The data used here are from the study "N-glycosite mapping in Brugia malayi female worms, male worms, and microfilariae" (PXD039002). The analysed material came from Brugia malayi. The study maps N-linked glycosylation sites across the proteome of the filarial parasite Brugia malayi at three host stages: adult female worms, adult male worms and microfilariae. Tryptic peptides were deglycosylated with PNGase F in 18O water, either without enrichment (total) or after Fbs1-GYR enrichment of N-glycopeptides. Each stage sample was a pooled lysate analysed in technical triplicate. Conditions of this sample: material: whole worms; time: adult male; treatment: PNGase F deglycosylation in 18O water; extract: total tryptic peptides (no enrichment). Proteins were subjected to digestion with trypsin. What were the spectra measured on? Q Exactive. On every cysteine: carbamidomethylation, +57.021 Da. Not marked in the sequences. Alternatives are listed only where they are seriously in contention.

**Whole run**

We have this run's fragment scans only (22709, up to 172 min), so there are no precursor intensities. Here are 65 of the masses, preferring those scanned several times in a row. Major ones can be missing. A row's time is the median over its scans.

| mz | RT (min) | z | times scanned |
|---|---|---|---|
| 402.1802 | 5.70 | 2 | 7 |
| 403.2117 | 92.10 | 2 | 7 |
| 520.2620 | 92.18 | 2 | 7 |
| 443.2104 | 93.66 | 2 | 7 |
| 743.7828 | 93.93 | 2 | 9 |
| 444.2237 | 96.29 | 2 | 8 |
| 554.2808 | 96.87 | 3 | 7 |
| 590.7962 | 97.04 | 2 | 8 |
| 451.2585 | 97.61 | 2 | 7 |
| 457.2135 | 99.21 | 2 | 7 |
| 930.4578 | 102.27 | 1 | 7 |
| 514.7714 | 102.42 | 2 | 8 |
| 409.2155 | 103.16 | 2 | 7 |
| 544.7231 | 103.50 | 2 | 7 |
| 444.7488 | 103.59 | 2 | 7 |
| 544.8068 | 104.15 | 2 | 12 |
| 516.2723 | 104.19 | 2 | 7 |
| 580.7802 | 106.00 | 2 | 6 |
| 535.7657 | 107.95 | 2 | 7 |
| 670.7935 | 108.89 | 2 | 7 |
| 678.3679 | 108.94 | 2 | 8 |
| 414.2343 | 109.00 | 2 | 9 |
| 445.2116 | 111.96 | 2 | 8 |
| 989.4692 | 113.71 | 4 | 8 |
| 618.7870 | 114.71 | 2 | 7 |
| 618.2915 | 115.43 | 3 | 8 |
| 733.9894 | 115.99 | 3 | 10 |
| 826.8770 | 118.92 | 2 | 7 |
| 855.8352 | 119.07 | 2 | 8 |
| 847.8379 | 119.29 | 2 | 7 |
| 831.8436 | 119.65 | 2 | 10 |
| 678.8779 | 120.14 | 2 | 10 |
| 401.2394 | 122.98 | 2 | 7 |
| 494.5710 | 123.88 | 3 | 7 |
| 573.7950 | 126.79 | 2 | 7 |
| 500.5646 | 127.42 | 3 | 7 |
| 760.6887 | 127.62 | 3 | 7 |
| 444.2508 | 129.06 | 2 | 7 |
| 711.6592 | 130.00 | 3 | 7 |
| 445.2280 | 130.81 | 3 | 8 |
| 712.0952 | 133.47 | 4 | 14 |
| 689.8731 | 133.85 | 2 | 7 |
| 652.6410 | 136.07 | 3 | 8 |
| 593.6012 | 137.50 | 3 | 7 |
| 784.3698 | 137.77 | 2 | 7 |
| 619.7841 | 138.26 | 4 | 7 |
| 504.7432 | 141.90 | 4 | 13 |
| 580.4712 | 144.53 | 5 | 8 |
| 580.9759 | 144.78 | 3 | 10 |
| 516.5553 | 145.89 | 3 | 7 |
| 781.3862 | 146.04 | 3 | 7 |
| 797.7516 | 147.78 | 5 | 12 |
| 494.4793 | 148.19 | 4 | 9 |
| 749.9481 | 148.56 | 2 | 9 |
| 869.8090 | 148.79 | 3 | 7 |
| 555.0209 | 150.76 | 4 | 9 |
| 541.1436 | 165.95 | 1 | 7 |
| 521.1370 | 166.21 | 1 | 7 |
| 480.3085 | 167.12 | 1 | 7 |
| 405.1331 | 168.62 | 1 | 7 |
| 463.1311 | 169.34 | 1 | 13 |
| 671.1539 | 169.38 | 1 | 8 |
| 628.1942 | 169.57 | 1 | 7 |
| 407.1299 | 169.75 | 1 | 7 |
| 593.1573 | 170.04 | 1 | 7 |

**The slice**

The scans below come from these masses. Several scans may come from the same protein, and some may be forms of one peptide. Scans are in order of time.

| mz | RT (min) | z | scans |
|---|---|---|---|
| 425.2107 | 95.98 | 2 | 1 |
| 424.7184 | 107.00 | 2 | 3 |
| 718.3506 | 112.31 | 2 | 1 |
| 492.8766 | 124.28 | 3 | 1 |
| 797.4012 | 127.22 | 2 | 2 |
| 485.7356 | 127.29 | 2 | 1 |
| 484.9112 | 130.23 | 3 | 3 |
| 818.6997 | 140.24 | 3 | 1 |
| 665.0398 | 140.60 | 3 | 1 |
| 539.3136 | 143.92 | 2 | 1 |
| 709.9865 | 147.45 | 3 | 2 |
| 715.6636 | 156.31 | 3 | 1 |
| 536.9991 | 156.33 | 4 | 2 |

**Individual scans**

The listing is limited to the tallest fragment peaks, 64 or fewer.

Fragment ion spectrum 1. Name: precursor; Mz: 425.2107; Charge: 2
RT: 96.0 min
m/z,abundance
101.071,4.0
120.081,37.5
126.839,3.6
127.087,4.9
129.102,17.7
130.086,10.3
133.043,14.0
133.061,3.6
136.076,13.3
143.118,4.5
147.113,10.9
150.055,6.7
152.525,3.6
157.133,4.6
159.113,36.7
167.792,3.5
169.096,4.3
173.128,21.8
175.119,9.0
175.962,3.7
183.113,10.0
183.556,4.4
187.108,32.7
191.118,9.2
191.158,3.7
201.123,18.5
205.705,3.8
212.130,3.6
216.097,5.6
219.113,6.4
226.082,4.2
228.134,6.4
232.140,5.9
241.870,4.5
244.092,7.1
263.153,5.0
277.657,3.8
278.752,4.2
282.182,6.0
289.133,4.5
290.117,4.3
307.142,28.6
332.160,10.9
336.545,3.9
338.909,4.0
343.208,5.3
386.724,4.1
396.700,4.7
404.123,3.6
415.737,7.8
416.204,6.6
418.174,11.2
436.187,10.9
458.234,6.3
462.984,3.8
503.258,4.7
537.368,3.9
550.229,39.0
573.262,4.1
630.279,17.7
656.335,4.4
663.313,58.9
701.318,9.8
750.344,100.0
Annotated peaks: y1 +K (147.113), y2 +C (307.142), y3 +E (436.187), y4 +N (550.229), y5 +L (663.313), y5^2+ (332.160), y6 +S (750.344), b2 +VS (187.108), y1-18 (129.102), y1-17 (130.086), y2-18 (289.133), y2-17 (290.117), y3-18 (418.174), b2-18 (169.096), b3-18 (282.182), a2 (159.113), p-18^2+ (416.204), int SL-28 (173.128), int SL-18 (183.113), int SL (201.123), int NE-28 (216.097), int NE-18 (226.082), int LN (228.134), int NE (244.092), int NEC (404.123), immonium C(cam) (133.043)
Suggested sequence: VSLNECK
How sure: 99%

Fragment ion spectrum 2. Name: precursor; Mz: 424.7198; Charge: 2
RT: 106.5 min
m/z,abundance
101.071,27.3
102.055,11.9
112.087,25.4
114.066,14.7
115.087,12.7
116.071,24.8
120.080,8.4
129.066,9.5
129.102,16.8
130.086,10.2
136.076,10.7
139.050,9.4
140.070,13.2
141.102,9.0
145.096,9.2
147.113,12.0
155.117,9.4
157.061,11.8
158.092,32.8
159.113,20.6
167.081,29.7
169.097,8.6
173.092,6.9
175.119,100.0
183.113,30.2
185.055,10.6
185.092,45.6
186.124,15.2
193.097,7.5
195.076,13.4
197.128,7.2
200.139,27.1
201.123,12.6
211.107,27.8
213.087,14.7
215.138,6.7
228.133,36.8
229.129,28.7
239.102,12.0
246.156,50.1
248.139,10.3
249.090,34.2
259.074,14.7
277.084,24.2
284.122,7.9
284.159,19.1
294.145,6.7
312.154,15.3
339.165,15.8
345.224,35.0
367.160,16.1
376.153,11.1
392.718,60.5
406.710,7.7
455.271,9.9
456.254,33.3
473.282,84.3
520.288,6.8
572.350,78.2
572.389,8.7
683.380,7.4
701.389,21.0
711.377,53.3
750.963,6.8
Annotated peaks: y1 +R (175.119), y2 +A (246.156), y3 +V (345.224), y4 +Q (473.282), y5 +V (572.350), y6 +E (701.389), b2 +M[Oxidation]E (277.084), b3 +V (376.153), y1-17 (158.092), y2-17 (229.129), y4-18 (455.271), y4-17 (456.254), y6-18 (683.380), b2-64 (213.087), b2-18 (259.074), b3-64 (312.154), a2 (249.090), p-64^2+ (392.718), int VQ-28 (200.139), int VQ (228.133), immonium Q (101.071), immonium E (102.055), immonium R-17 (112.087)
Suggested sequence: M[Oxidation]EVQVAR
How sure: 99%

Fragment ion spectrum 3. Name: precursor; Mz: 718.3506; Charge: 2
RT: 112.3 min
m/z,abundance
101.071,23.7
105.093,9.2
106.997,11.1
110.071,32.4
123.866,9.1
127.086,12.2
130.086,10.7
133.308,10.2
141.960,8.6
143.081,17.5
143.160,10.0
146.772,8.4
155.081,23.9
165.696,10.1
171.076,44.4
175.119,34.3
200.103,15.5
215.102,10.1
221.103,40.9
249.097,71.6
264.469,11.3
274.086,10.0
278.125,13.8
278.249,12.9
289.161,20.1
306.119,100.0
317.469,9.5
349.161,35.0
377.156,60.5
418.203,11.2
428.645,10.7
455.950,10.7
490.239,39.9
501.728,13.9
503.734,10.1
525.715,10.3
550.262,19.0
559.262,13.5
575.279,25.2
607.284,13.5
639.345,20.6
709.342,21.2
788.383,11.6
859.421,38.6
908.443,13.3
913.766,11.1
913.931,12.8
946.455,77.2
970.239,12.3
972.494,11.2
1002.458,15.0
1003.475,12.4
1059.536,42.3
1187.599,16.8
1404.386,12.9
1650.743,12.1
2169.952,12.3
Annotated peaks: y1 +R (175.119), y2 +N (289.161), y3 +E (418.203), y6 +QEL (788.383), y7 +A (859.421), y8 +S (946.455), y9 +L (1059.536), y11 +GA (1187.599), b2 +[Gln->pyro-Glu]-QH (249.097), b3 +G (306.119), b4 +A (377.156), b5 +L (490.239), b6-18 (559.262), a2 (221.103), a3 (278.125), a4 (349.161), p-18^2+ (709.342), int AQ (200.103), immonium Q (101.071), immonium H (110.071)
Suggested sequence: [Gln->pyro-Glu]-QHGALSAQELENR
How sure: 99%

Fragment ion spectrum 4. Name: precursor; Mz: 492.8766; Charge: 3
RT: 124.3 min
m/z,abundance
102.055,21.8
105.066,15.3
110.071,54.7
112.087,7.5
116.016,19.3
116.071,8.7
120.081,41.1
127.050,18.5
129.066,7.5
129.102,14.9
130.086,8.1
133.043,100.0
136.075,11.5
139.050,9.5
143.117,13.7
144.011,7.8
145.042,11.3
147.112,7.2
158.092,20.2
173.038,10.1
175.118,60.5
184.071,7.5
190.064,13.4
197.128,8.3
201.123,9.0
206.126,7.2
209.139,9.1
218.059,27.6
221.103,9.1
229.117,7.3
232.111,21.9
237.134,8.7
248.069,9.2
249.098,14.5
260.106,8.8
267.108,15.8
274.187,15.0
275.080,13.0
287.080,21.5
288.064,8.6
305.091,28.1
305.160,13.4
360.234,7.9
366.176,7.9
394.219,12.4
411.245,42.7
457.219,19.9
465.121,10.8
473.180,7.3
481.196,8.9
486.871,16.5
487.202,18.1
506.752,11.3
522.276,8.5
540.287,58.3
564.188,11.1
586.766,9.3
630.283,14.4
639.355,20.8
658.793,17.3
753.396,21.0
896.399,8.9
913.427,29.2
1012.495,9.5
Annotated peaks: y1 +R (175.118), y2 +V (274.187), y3 +H (411.245), y3^2+ (206.126), y4 +E (540.287), y5 +V (639.355), y6 +N (753.396), y7 +C (913.427), y7^2+ (457.219), y8 +V (1012.495), y8^2+ (506.752), y9^2+ +C (586.766), y10^2+ +S (630.283), y11^2+ +G (658.793), b2 +CG (218.059), b3 +S (305.091), b4 +C (465.121), b5 +V (564.188), y1-17 (158.092), y3-17 (394.219), y4-18 (522.276), y7-17 (896.399), b3-18 (287.080), a1 (133.043), a2 (190.064), p-18^3+ (486.871), p-17^3+ (487.202), int VE-28 (201.123), int HV-28 (209.139), int VE (229.117), int CV-28 (232.111), int HV (237.134), int SC (248.069), int EH-18 (249.098), int CV (260.106), int EH (267.108), int CN (275.080), int VEH (366.176), immonium E (102.055), immonium H (110.071), immonium R-17 (112.087)
Suggested sequence: CGSCVCNVEHVR
How sure: 99%

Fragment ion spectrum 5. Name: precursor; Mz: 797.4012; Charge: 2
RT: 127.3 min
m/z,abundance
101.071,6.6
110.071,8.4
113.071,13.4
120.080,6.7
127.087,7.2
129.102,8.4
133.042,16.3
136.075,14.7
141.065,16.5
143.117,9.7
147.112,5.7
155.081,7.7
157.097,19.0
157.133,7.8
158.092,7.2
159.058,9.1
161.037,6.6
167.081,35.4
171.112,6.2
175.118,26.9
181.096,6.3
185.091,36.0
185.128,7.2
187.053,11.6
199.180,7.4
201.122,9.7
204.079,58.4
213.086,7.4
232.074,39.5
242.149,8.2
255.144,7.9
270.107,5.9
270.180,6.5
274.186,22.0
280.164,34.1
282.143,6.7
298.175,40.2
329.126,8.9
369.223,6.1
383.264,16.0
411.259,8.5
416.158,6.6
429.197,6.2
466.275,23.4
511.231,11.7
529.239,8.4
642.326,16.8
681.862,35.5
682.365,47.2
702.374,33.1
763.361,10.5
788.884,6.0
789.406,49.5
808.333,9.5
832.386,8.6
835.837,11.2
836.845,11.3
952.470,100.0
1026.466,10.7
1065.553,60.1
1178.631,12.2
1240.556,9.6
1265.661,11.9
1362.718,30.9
Annotated peaks: y1 +R (175.118), y2 +V (274.186), y6 (702.374), y7 +S (789.406), y8 +Y (952.470), y9 +I (1065.553), y10 +L (1178.631), y11 +S (1265.661), y12 +P (1362.718), y12^2+ (681.862), b2 +CA (232.074), b3 +P (329.126), b4 +S (416.158), b5 +L (529.239), b6 +I (642.326), y1-17 (158.092), b5-18 (511.231), a1 (133.042), a2 (204.079), p-17^2+ (788.884), int PS-28 (157.097), int PS-18 (167.081), int PS (185.091), int SL (201.122), int PSL-18 (280.164), int PSL (298.175), int PSLI (411.259), int PTTE (429.197), immonium Y (136.075), y12^2+ isotope (682.365)
Suggested sequence: CAPSLIYSPTTEVR
How sure: 99%

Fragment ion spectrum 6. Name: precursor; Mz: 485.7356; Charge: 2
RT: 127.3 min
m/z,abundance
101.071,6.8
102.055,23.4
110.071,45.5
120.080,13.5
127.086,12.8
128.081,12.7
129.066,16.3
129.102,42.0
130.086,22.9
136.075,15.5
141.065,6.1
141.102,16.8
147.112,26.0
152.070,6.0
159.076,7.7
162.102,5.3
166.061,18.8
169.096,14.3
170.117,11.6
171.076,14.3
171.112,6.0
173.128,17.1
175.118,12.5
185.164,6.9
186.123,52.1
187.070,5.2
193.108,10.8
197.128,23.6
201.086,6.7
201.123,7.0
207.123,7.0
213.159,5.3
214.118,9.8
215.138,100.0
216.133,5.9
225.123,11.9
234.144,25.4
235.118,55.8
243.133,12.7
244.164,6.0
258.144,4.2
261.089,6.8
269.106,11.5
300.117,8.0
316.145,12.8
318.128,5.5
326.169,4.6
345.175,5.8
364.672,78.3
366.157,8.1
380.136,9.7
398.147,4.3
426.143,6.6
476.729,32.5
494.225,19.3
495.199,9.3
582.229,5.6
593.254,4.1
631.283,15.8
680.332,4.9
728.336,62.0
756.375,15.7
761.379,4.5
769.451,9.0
Annotated peaks: y1 +K (147.112), y2 +S (234.144), y4 +ME (494.225), y5 +H (631.283), y5^2+ (316.145), y6 +P (728.336), y6^2+ (364.672), b2 +EI (243.133), y1-18 (129.102), y1-17 (130.086), y2-18 (216.133), y3-18 (345.175), b2-18 (225.123), a1 (102.055), a2 (215.138), p-18^2+ (476.729), int PH-28 (207.123), int PH (235.118), int ME (261.089), int HM (269.106), int PHM (366.157), int HME-18 (380.136), int HME (398.147), int PHME (495.199), int PHMES (582.229), immonium H (110.071)
Suggested sequence: EIPHMESK
How sure: 99%

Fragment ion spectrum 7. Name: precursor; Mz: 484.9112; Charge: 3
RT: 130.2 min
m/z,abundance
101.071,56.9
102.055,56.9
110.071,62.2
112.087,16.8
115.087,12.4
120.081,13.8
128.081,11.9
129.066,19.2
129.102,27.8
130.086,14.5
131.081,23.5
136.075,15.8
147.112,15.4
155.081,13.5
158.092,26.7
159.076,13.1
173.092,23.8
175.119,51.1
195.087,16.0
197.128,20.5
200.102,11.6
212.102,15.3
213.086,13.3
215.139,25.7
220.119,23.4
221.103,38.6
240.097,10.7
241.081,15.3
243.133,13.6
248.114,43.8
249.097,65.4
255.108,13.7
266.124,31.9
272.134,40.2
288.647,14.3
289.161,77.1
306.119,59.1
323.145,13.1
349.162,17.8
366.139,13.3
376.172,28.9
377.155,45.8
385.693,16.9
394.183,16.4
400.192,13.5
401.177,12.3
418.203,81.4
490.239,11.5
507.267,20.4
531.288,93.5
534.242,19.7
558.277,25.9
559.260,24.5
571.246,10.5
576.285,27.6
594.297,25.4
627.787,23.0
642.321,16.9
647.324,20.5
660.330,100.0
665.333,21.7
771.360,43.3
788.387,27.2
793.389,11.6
Compared with scan 3, this peptide measures about 17.03 Da heavier. Recurring here: scan 3's y1, y2, y3 and y6. Moved by the same mass: that scan's b2 to 266.124, b3 to 323.145, b4 to 394.183, b5 to 507.267.
Annotated peaks: y1 +R (175.119), y2 +N (289.161), y3 +E (418.203), y4 +L (531.288), y5 +E (660.330), y6 +Q (788.387), b2 +QH (266.124), b3 +G (323.145), b4 +A (394.183), b5 +L (507.267), b6 +S (594.297), b7 +A (665.333), b8 +Q (793.389), y1-17 (158.092), y2-17 (272.134), y3-18 (400.192), y3-17 (401.177), y5-18 (642.321), y6-17 (771.360), y6-18^2+ (385.693), b2-18 (248.114), b2-17 (249.097), b3-17 (306.119), b4-18 (376.172), b4-17 (377.155), b5-17 (490.239), b6-18 (576.285), b6-18^2+ (288.647), b7-18 (647.324), a1 (101.071), int GA (129.066), int SA-28 (131.081), int SA (159.076), int HG (195.087), int AQ (200.102), int EL-28 (215.139), int EL (243.133), immonium E (102.055), immonium H (110.071), immonium R-17 (112.087)
Suggested sequence: QHGALSAQELENR
How sure: 99%

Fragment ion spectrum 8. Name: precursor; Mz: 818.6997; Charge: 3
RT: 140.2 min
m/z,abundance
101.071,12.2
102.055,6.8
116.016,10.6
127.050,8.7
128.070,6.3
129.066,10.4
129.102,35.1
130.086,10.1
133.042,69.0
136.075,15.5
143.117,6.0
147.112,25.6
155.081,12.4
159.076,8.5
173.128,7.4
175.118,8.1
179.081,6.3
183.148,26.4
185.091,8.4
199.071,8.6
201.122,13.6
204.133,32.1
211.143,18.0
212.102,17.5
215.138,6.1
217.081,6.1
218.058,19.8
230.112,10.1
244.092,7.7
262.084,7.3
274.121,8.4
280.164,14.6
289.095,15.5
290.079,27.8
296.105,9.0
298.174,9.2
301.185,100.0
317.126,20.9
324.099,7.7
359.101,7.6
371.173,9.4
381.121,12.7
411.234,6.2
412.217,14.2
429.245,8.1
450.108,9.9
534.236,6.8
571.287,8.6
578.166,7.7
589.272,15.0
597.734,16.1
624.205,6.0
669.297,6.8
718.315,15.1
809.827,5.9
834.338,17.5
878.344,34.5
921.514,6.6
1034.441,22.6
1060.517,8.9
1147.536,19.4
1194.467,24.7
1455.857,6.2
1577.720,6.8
Annotated peaks: y1 +K (147.112), y2 +G (204.133), y3 +P (301.185), y4 +Q (429.245), y5 +C (589.272), y6 +E (718.315), y7 +C (878.344), y10 +CGV (1194.467), y10^2+ (597.734), b2 +LS (201.122), b3 +P (298.174), b5 +LC (571.287), b11 (1147.536), y1-18 (129.102), y1-17 (130.086), y4-18 (411.234), y4-17 (412.217), b3-18 (280.164), a2 (173.128), int GA (129.066), int PG (155.081), int PL-28 (183.148), int SP (185.091), int PL (211.143), int CG (218.058), int AGD (244.092), int CE-28 (262.084), int LC (274.121), int CQ (289.095), int CE (290.079), int CY-28 (296.105), int CGV (317.126), int CY (324.099), int PLC (371.173), int CYG (381.121), int CEC (450.108), int PLCY (534.236), int CECQ (578.166), immonium Q (101.071), immonium E (102.055), immonium C(cam) (133.042), immonium Y (136.075)
Suggested sequence: LSPLCYGAGDLICGVCECQPGK
How sure: 99%

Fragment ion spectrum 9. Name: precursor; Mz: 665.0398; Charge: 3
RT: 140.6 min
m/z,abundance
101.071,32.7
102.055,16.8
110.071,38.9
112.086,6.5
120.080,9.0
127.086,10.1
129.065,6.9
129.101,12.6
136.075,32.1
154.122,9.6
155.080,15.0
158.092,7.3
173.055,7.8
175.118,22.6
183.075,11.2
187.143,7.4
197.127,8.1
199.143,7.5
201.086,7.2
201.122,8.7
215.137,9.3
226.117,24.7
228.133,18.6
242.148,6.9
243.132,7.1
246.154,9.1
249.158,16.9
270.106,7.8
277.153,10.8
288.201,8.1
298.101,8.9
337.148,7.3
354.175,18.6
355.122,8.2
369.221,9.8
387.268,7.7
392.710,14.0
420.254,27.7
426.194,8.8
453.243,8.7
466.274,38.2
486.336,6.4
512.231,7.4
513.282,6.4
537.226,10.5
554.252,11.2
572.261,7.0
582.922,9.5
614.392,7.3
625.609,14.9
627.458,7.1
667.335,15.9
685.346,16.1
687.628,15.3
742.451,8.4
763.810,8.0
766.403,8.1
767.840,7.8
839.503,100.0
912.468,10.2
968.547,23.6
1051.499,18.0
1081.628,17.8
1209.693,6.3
Annotated peaks: y1 +R (175.118), y2 +L (288.201), y3 +V (387.268), y4 +V (486.336), y5 +Q (614.392), y6 +Q (742.451), y7 +P (839.503), y7^2+ (420.254), y8 +E (968.547), y9 +L (1081.628), y10 +Q (1209.693), b6 (572.261), b7 +I (685.346), b9 +VQ (912.468), y1-17 (158.092), b2-17 (183.075), b3-17 (298.101), b4-17 (355.122), b6-18 (554.252), b7-18 (667.335), b8-18 (766.403), a1 (101.071), int DG (173.055), int TI-28 (187.143), int TI-18 (197.127), int VV (199.143), int VT (201.122), int TI (215.137), int PQ (226.117), int VQ (228.133), int QL (242.148), int LE (243.132), int PQQ (354.175), int PQQV (453.243), immonium E (102.055), immonium R-17 (112.086)
Suggested sequence: QADGVTIVQLEPQQVVLR
How sure: 99%

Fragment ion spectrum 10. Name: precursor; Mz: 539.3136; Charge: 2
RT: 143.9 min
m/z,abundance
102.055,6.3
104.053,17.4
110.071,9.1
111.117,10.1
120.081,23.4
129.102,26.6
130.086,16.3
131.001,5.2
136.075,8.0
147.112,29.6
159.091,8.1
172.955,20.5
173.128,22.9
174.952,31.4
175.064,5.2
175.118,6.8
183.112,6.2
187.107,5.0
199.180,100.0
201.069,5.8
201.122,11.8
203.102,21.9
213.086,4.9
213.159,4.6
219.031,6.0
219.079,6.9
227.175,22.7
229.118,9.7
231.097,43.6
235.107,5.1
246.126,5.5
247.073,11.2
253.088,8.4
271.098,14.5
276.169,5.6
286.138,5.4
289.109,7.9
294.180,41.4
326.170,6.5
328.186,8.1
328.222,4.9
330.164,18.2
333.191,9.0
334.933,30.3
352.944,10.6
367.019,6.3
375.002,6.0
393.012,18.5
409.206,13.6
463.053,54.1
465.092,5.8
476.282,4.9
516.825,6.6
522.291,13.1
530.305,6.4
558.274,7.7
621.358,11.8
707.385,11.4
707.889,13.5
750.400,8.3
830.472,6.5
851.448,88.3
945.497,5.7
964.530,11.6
Annotated peaks: y1 +K (147.112), y2 +F (294.180), y3 +D (409.206), y4 +L (522.291), y5 +V (621.358), y6 +E (750.400), y7 +T (851.448), y8 +I (964.530), b2 +II (227.175), b3 +T (328.222), y1-18 (129.102), y1-17 (130.086), y2-18 (276.169), a2 (199.180), p-18^2+ (530.305), int VLD (328.186), int TEV (330.164), immonium E (102.055), immonium F (120.081)
Suggested sequence: IITEVLDFK
How sure: 99%

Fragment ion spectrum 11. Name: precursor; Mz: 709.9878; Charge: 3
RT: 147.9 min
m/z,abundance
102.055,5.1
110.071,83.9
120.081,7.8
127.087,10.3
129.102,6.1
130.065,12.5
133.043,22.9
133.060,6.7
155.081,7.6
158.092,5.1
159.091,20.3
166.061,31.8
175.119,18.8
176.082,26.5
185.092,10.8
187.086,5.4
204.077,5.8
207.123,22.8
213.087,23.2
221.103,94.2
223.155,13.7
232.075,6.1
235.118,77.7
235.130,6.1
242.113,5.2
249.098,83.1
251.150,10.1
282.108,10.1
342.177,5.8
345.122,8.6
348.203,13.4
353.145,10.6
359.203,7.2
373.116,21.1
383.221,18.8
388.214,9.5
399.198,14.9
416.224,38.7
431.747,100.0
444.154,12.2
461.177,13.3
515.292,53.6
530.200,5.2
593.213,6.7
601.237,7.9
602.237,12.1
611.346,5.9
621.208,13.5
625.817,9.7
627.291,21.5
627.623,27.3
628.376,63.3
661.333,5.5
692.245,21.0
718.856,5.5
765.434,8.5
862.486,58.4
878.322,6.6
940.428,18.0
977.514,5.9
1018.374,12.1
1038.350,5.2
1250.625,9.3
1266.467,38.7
Annotated peaks: y1 +R (175.119), y3 +PS (359.203), y4 +G (416.224), y5 +V (515.292), y6 +L (628.376), y7 +H (765.434), y7^2+ (383.221), y8 +P (862.486), y8^2+ (431.747), y9 +D (977.514), y11 +CL (1250.625), y11^2+ (625.817), y12^2+ +W (718.856), y16^2+ (940.428), y16^3+ (627.291), b2 +[Gln->pyro-Glu]-QH (249.098), b4 +PD (461.177), b5 +C (621.208), b6 +A (692.245), b7 +W (878.322), b8 +C (1038.350), b10 +LD (1266.467), y1-17 (158.092), y3-17 (342.177), y4-17 (399.198), y6-17 (611.346), b4-17 (444.154), a2 (221.103), a5 (593.213), int GP-28 (127.087), int GP (155.081), int PS (185.092), int HP-28 (207.123), int PD (213.087), int HL-28 (223.155), int CA (232.075), int HP (235.118), int GPS (242.113), int HL (251.150), int PHL (348.203), int PDC (373.116), immonium H (110.071), immonium C(cam) (133.043), immonium W (159.091), y16^3+ isotope (627.623)
Suggested sequence: [Gln->pyro-Glu]-QHPDCAWCLDPHLVGPSR
How sure: 99%

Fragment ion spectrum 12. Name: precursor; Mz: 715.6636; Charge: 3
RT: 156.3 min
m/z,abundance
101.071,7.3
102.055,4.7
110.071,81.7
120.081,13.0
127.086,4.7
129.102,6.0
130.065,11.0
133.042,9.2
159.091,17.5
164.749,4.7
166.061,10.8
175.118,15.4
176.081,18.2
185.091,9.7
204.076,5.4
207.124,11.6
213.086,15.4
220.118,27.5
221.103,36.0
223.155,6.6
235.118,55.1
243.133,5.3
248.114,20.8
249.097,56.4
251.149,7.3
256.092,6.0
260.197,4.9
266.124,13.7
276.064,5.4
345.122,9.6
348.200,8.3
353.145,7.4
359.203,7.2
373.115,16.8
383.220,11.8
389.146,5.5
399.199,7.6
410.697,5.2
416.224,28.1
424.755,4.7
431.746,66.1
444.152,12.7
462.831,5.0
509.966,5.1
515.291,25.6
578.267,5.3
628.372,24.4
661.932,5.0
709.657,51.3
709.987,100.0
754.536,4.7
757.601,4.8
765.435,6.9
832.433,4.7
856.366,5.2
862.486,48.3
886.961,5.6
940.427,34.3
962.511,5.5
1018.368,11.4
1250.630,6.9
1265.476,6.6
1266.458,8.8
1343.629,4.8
Compared with scan 11, the neutral mass is about 17.03 Da heavier. The peaks in common include that scan's y5, y6, y7, y7^2+, y8, y8^2+, y11 and y16^2+. Shifted by that mass: that scan's b2 to 266.124.
Annotated peaks: y1 +R (175.118), y3 +PS (359.203), y4 +G (416.224), y5 +V (515.291), y6 +L (628.372), y7 +H (765.435), y7^2+ (383.220), y8 +P (862.486), y8^2+ (431.746), y11 +CLD (1250.630), y16^2+ (940.427), b2 +QH (266.124), y4-17 (399.199), b2-18 (248.114), b2-17 (249.097), b10-18 (1265.476), b10-17 (1266.458), b14-18^2+ (856.366), a1 (101.071), p-18^3+ (709.657), p-17^3+ (709.987), int PS (185.091), int HP-28 (207.124), int PD (213.086), int HL-28 (223.155), int HP (235.118), int HL (251.149), int DC (276.064), int PHL (348.200), int PDC (373.115), int CLD (389.146), int PDCA (444.152), immonium H (110.071), immonium C(cam) (133.042), immonium W (159.091)
Suggested sequence: QHPDCAWCLDPHLVGPSR
How sure: 99%

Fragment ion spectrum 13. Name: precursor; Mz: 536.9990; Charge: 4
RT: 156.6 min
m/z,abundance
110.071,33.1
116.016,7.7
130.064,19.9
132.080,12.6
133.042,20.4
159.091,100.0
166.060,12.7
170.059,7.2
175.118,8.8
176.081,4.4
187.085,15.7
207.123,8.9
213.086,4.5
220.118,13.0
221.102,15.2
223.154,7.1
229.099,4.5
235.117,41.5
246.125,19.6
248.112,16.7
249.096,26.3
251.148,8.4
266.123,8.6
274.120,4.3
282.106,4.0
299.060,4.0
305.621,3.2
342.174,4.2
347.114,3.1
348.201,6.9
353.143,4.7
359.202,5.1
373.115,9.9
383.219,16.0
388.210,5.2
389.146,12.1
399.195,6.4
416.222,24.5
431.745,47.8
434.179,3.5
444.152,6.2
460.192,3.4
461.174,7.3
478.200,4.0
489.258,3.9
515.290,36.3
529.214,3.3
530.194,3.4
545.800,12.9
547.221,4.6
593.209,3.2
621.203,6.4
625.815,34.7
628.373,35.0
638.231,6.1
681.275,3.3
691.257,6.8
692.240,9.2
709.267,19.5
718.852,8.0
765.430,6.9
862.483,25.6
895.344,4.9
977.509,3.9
Same neutral mass as scan 12, in a different charge state and at about the same time. Shared peaks include that scan's y3, y4, y5, y6, y7, y7^2+, y8 and y8^2+.
Annotated peaks: y1 +R (175.118), y3 +PS (359.202), y4 +G (416.222), y5 +V (515.290), y6 +L (628.373), y7 +H (765.430), y7^2+ (383.219), y8 +P (862.483), y8^2+ (431.745), y9 +D (977.509), y9^2+ (489.258), y10^2+ +L (545.800), y11^2+ +C (625.815), y12^2+ +W (718.852), b2 +QH (266.123), b4 +PD (478.200), b5 +C (638.231), b6 +A (709.267), b7 +W (895.344), y3-17 (342.174), y4-17 (399.195), b2-18 (248.112), b2-17 (249.096), b4-18 (460.192), b4-17 (461.174), b5-17 (621.203), b6-18 (691.257), b6-17 (692.240), a6 (681.275), int HP-28 (207.123), int PD (213.086), int HL-28 (223.154), int HP (235.117), int CL-28 (246.125), int HL (251.148), int CL (274.120), int WC (347.114), int PHL (348.201), int PDC (373.115), int CLD (389.146), int PDCA (444.152), immonium H (110.071), immonium C(cam) (133.042), immonium W (159.091)
Suggested sequence: QHPDCAWCLDPHLVGPSR
How sure: 99%

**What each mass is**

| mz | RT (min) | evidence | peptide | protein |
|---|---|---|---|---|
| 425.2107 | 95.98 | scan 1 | VSLNECK | EGF-like domain containing protein (A0A4E9EYU9) |
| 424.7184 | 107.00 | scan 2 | M[Oxidation]EVQVAR | cpi-2 |
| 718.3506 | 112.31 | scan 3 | [Gln->pyro-Glu]-QHGALSAQELENR | EGF-like domain containing protein (A0A4E9EYU9) |
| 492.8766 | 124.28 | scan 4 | CGSCVCNVEHVR | EGF-like domain containing protein (A0A4E9EYU9) |
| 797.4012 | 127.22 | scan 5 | CAPSLIYSPTTEVR | EGF-like domain containing protein (A0A4E9EYU9) |
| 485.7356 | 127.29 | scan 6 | EIPHMESK | cpi-2 |
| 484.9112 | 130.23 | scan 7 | QHGALSAQELENR | EGF-like domain containing protein (A0A4E9EYU9) |
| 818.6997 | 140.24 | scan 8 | LSPLCYGAGDLICGVCECQPGK | EGF-like domain containing protein (A0A4E9EYU9) |
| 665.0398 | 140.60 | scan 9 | QADGVTIVQLEPQQVVLR | EGF-like domain containing protein (A0A4E9EYU9) |
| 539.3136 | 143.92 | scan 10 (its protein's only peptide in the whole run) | IITEVLDFK | bma-arx-4 (rests on one peptide) |
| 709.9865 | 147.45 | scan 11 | [Gln->pyro-Glu]-QHPDCAWCLDPHLVGPSR | EGF-like domain containing protein (A0A4E9EYU9) |
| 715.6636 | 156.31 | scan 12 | QHPDCAWCLDPHLVGPSR | EGF-like domain containing protein (A0A4E9EYU9) |
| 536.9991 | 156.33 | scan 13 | QHPDCAWCLDPHLVGPSR | EGF-like domain containing protein (A0A4E9EYU9) |

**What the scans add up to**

- Scans 1, 3, 4, 5, 7, 8, 9, 11, 12 and 13: 7 peptides of EGF-like domain containing protein (Bm1972, A0A4E9EYU9). These scans cover residues 42-59, 70-83, 96-113, 183-189, 228-249, 260-272 and 290-301 of its 516 residues.
- Scans 2 and 6: 2 peptides of Cystatin cpi-2 (cpi-2, A0A0K0IP23). These scans cover residues 31-38 and 102-108 of its 161 residues.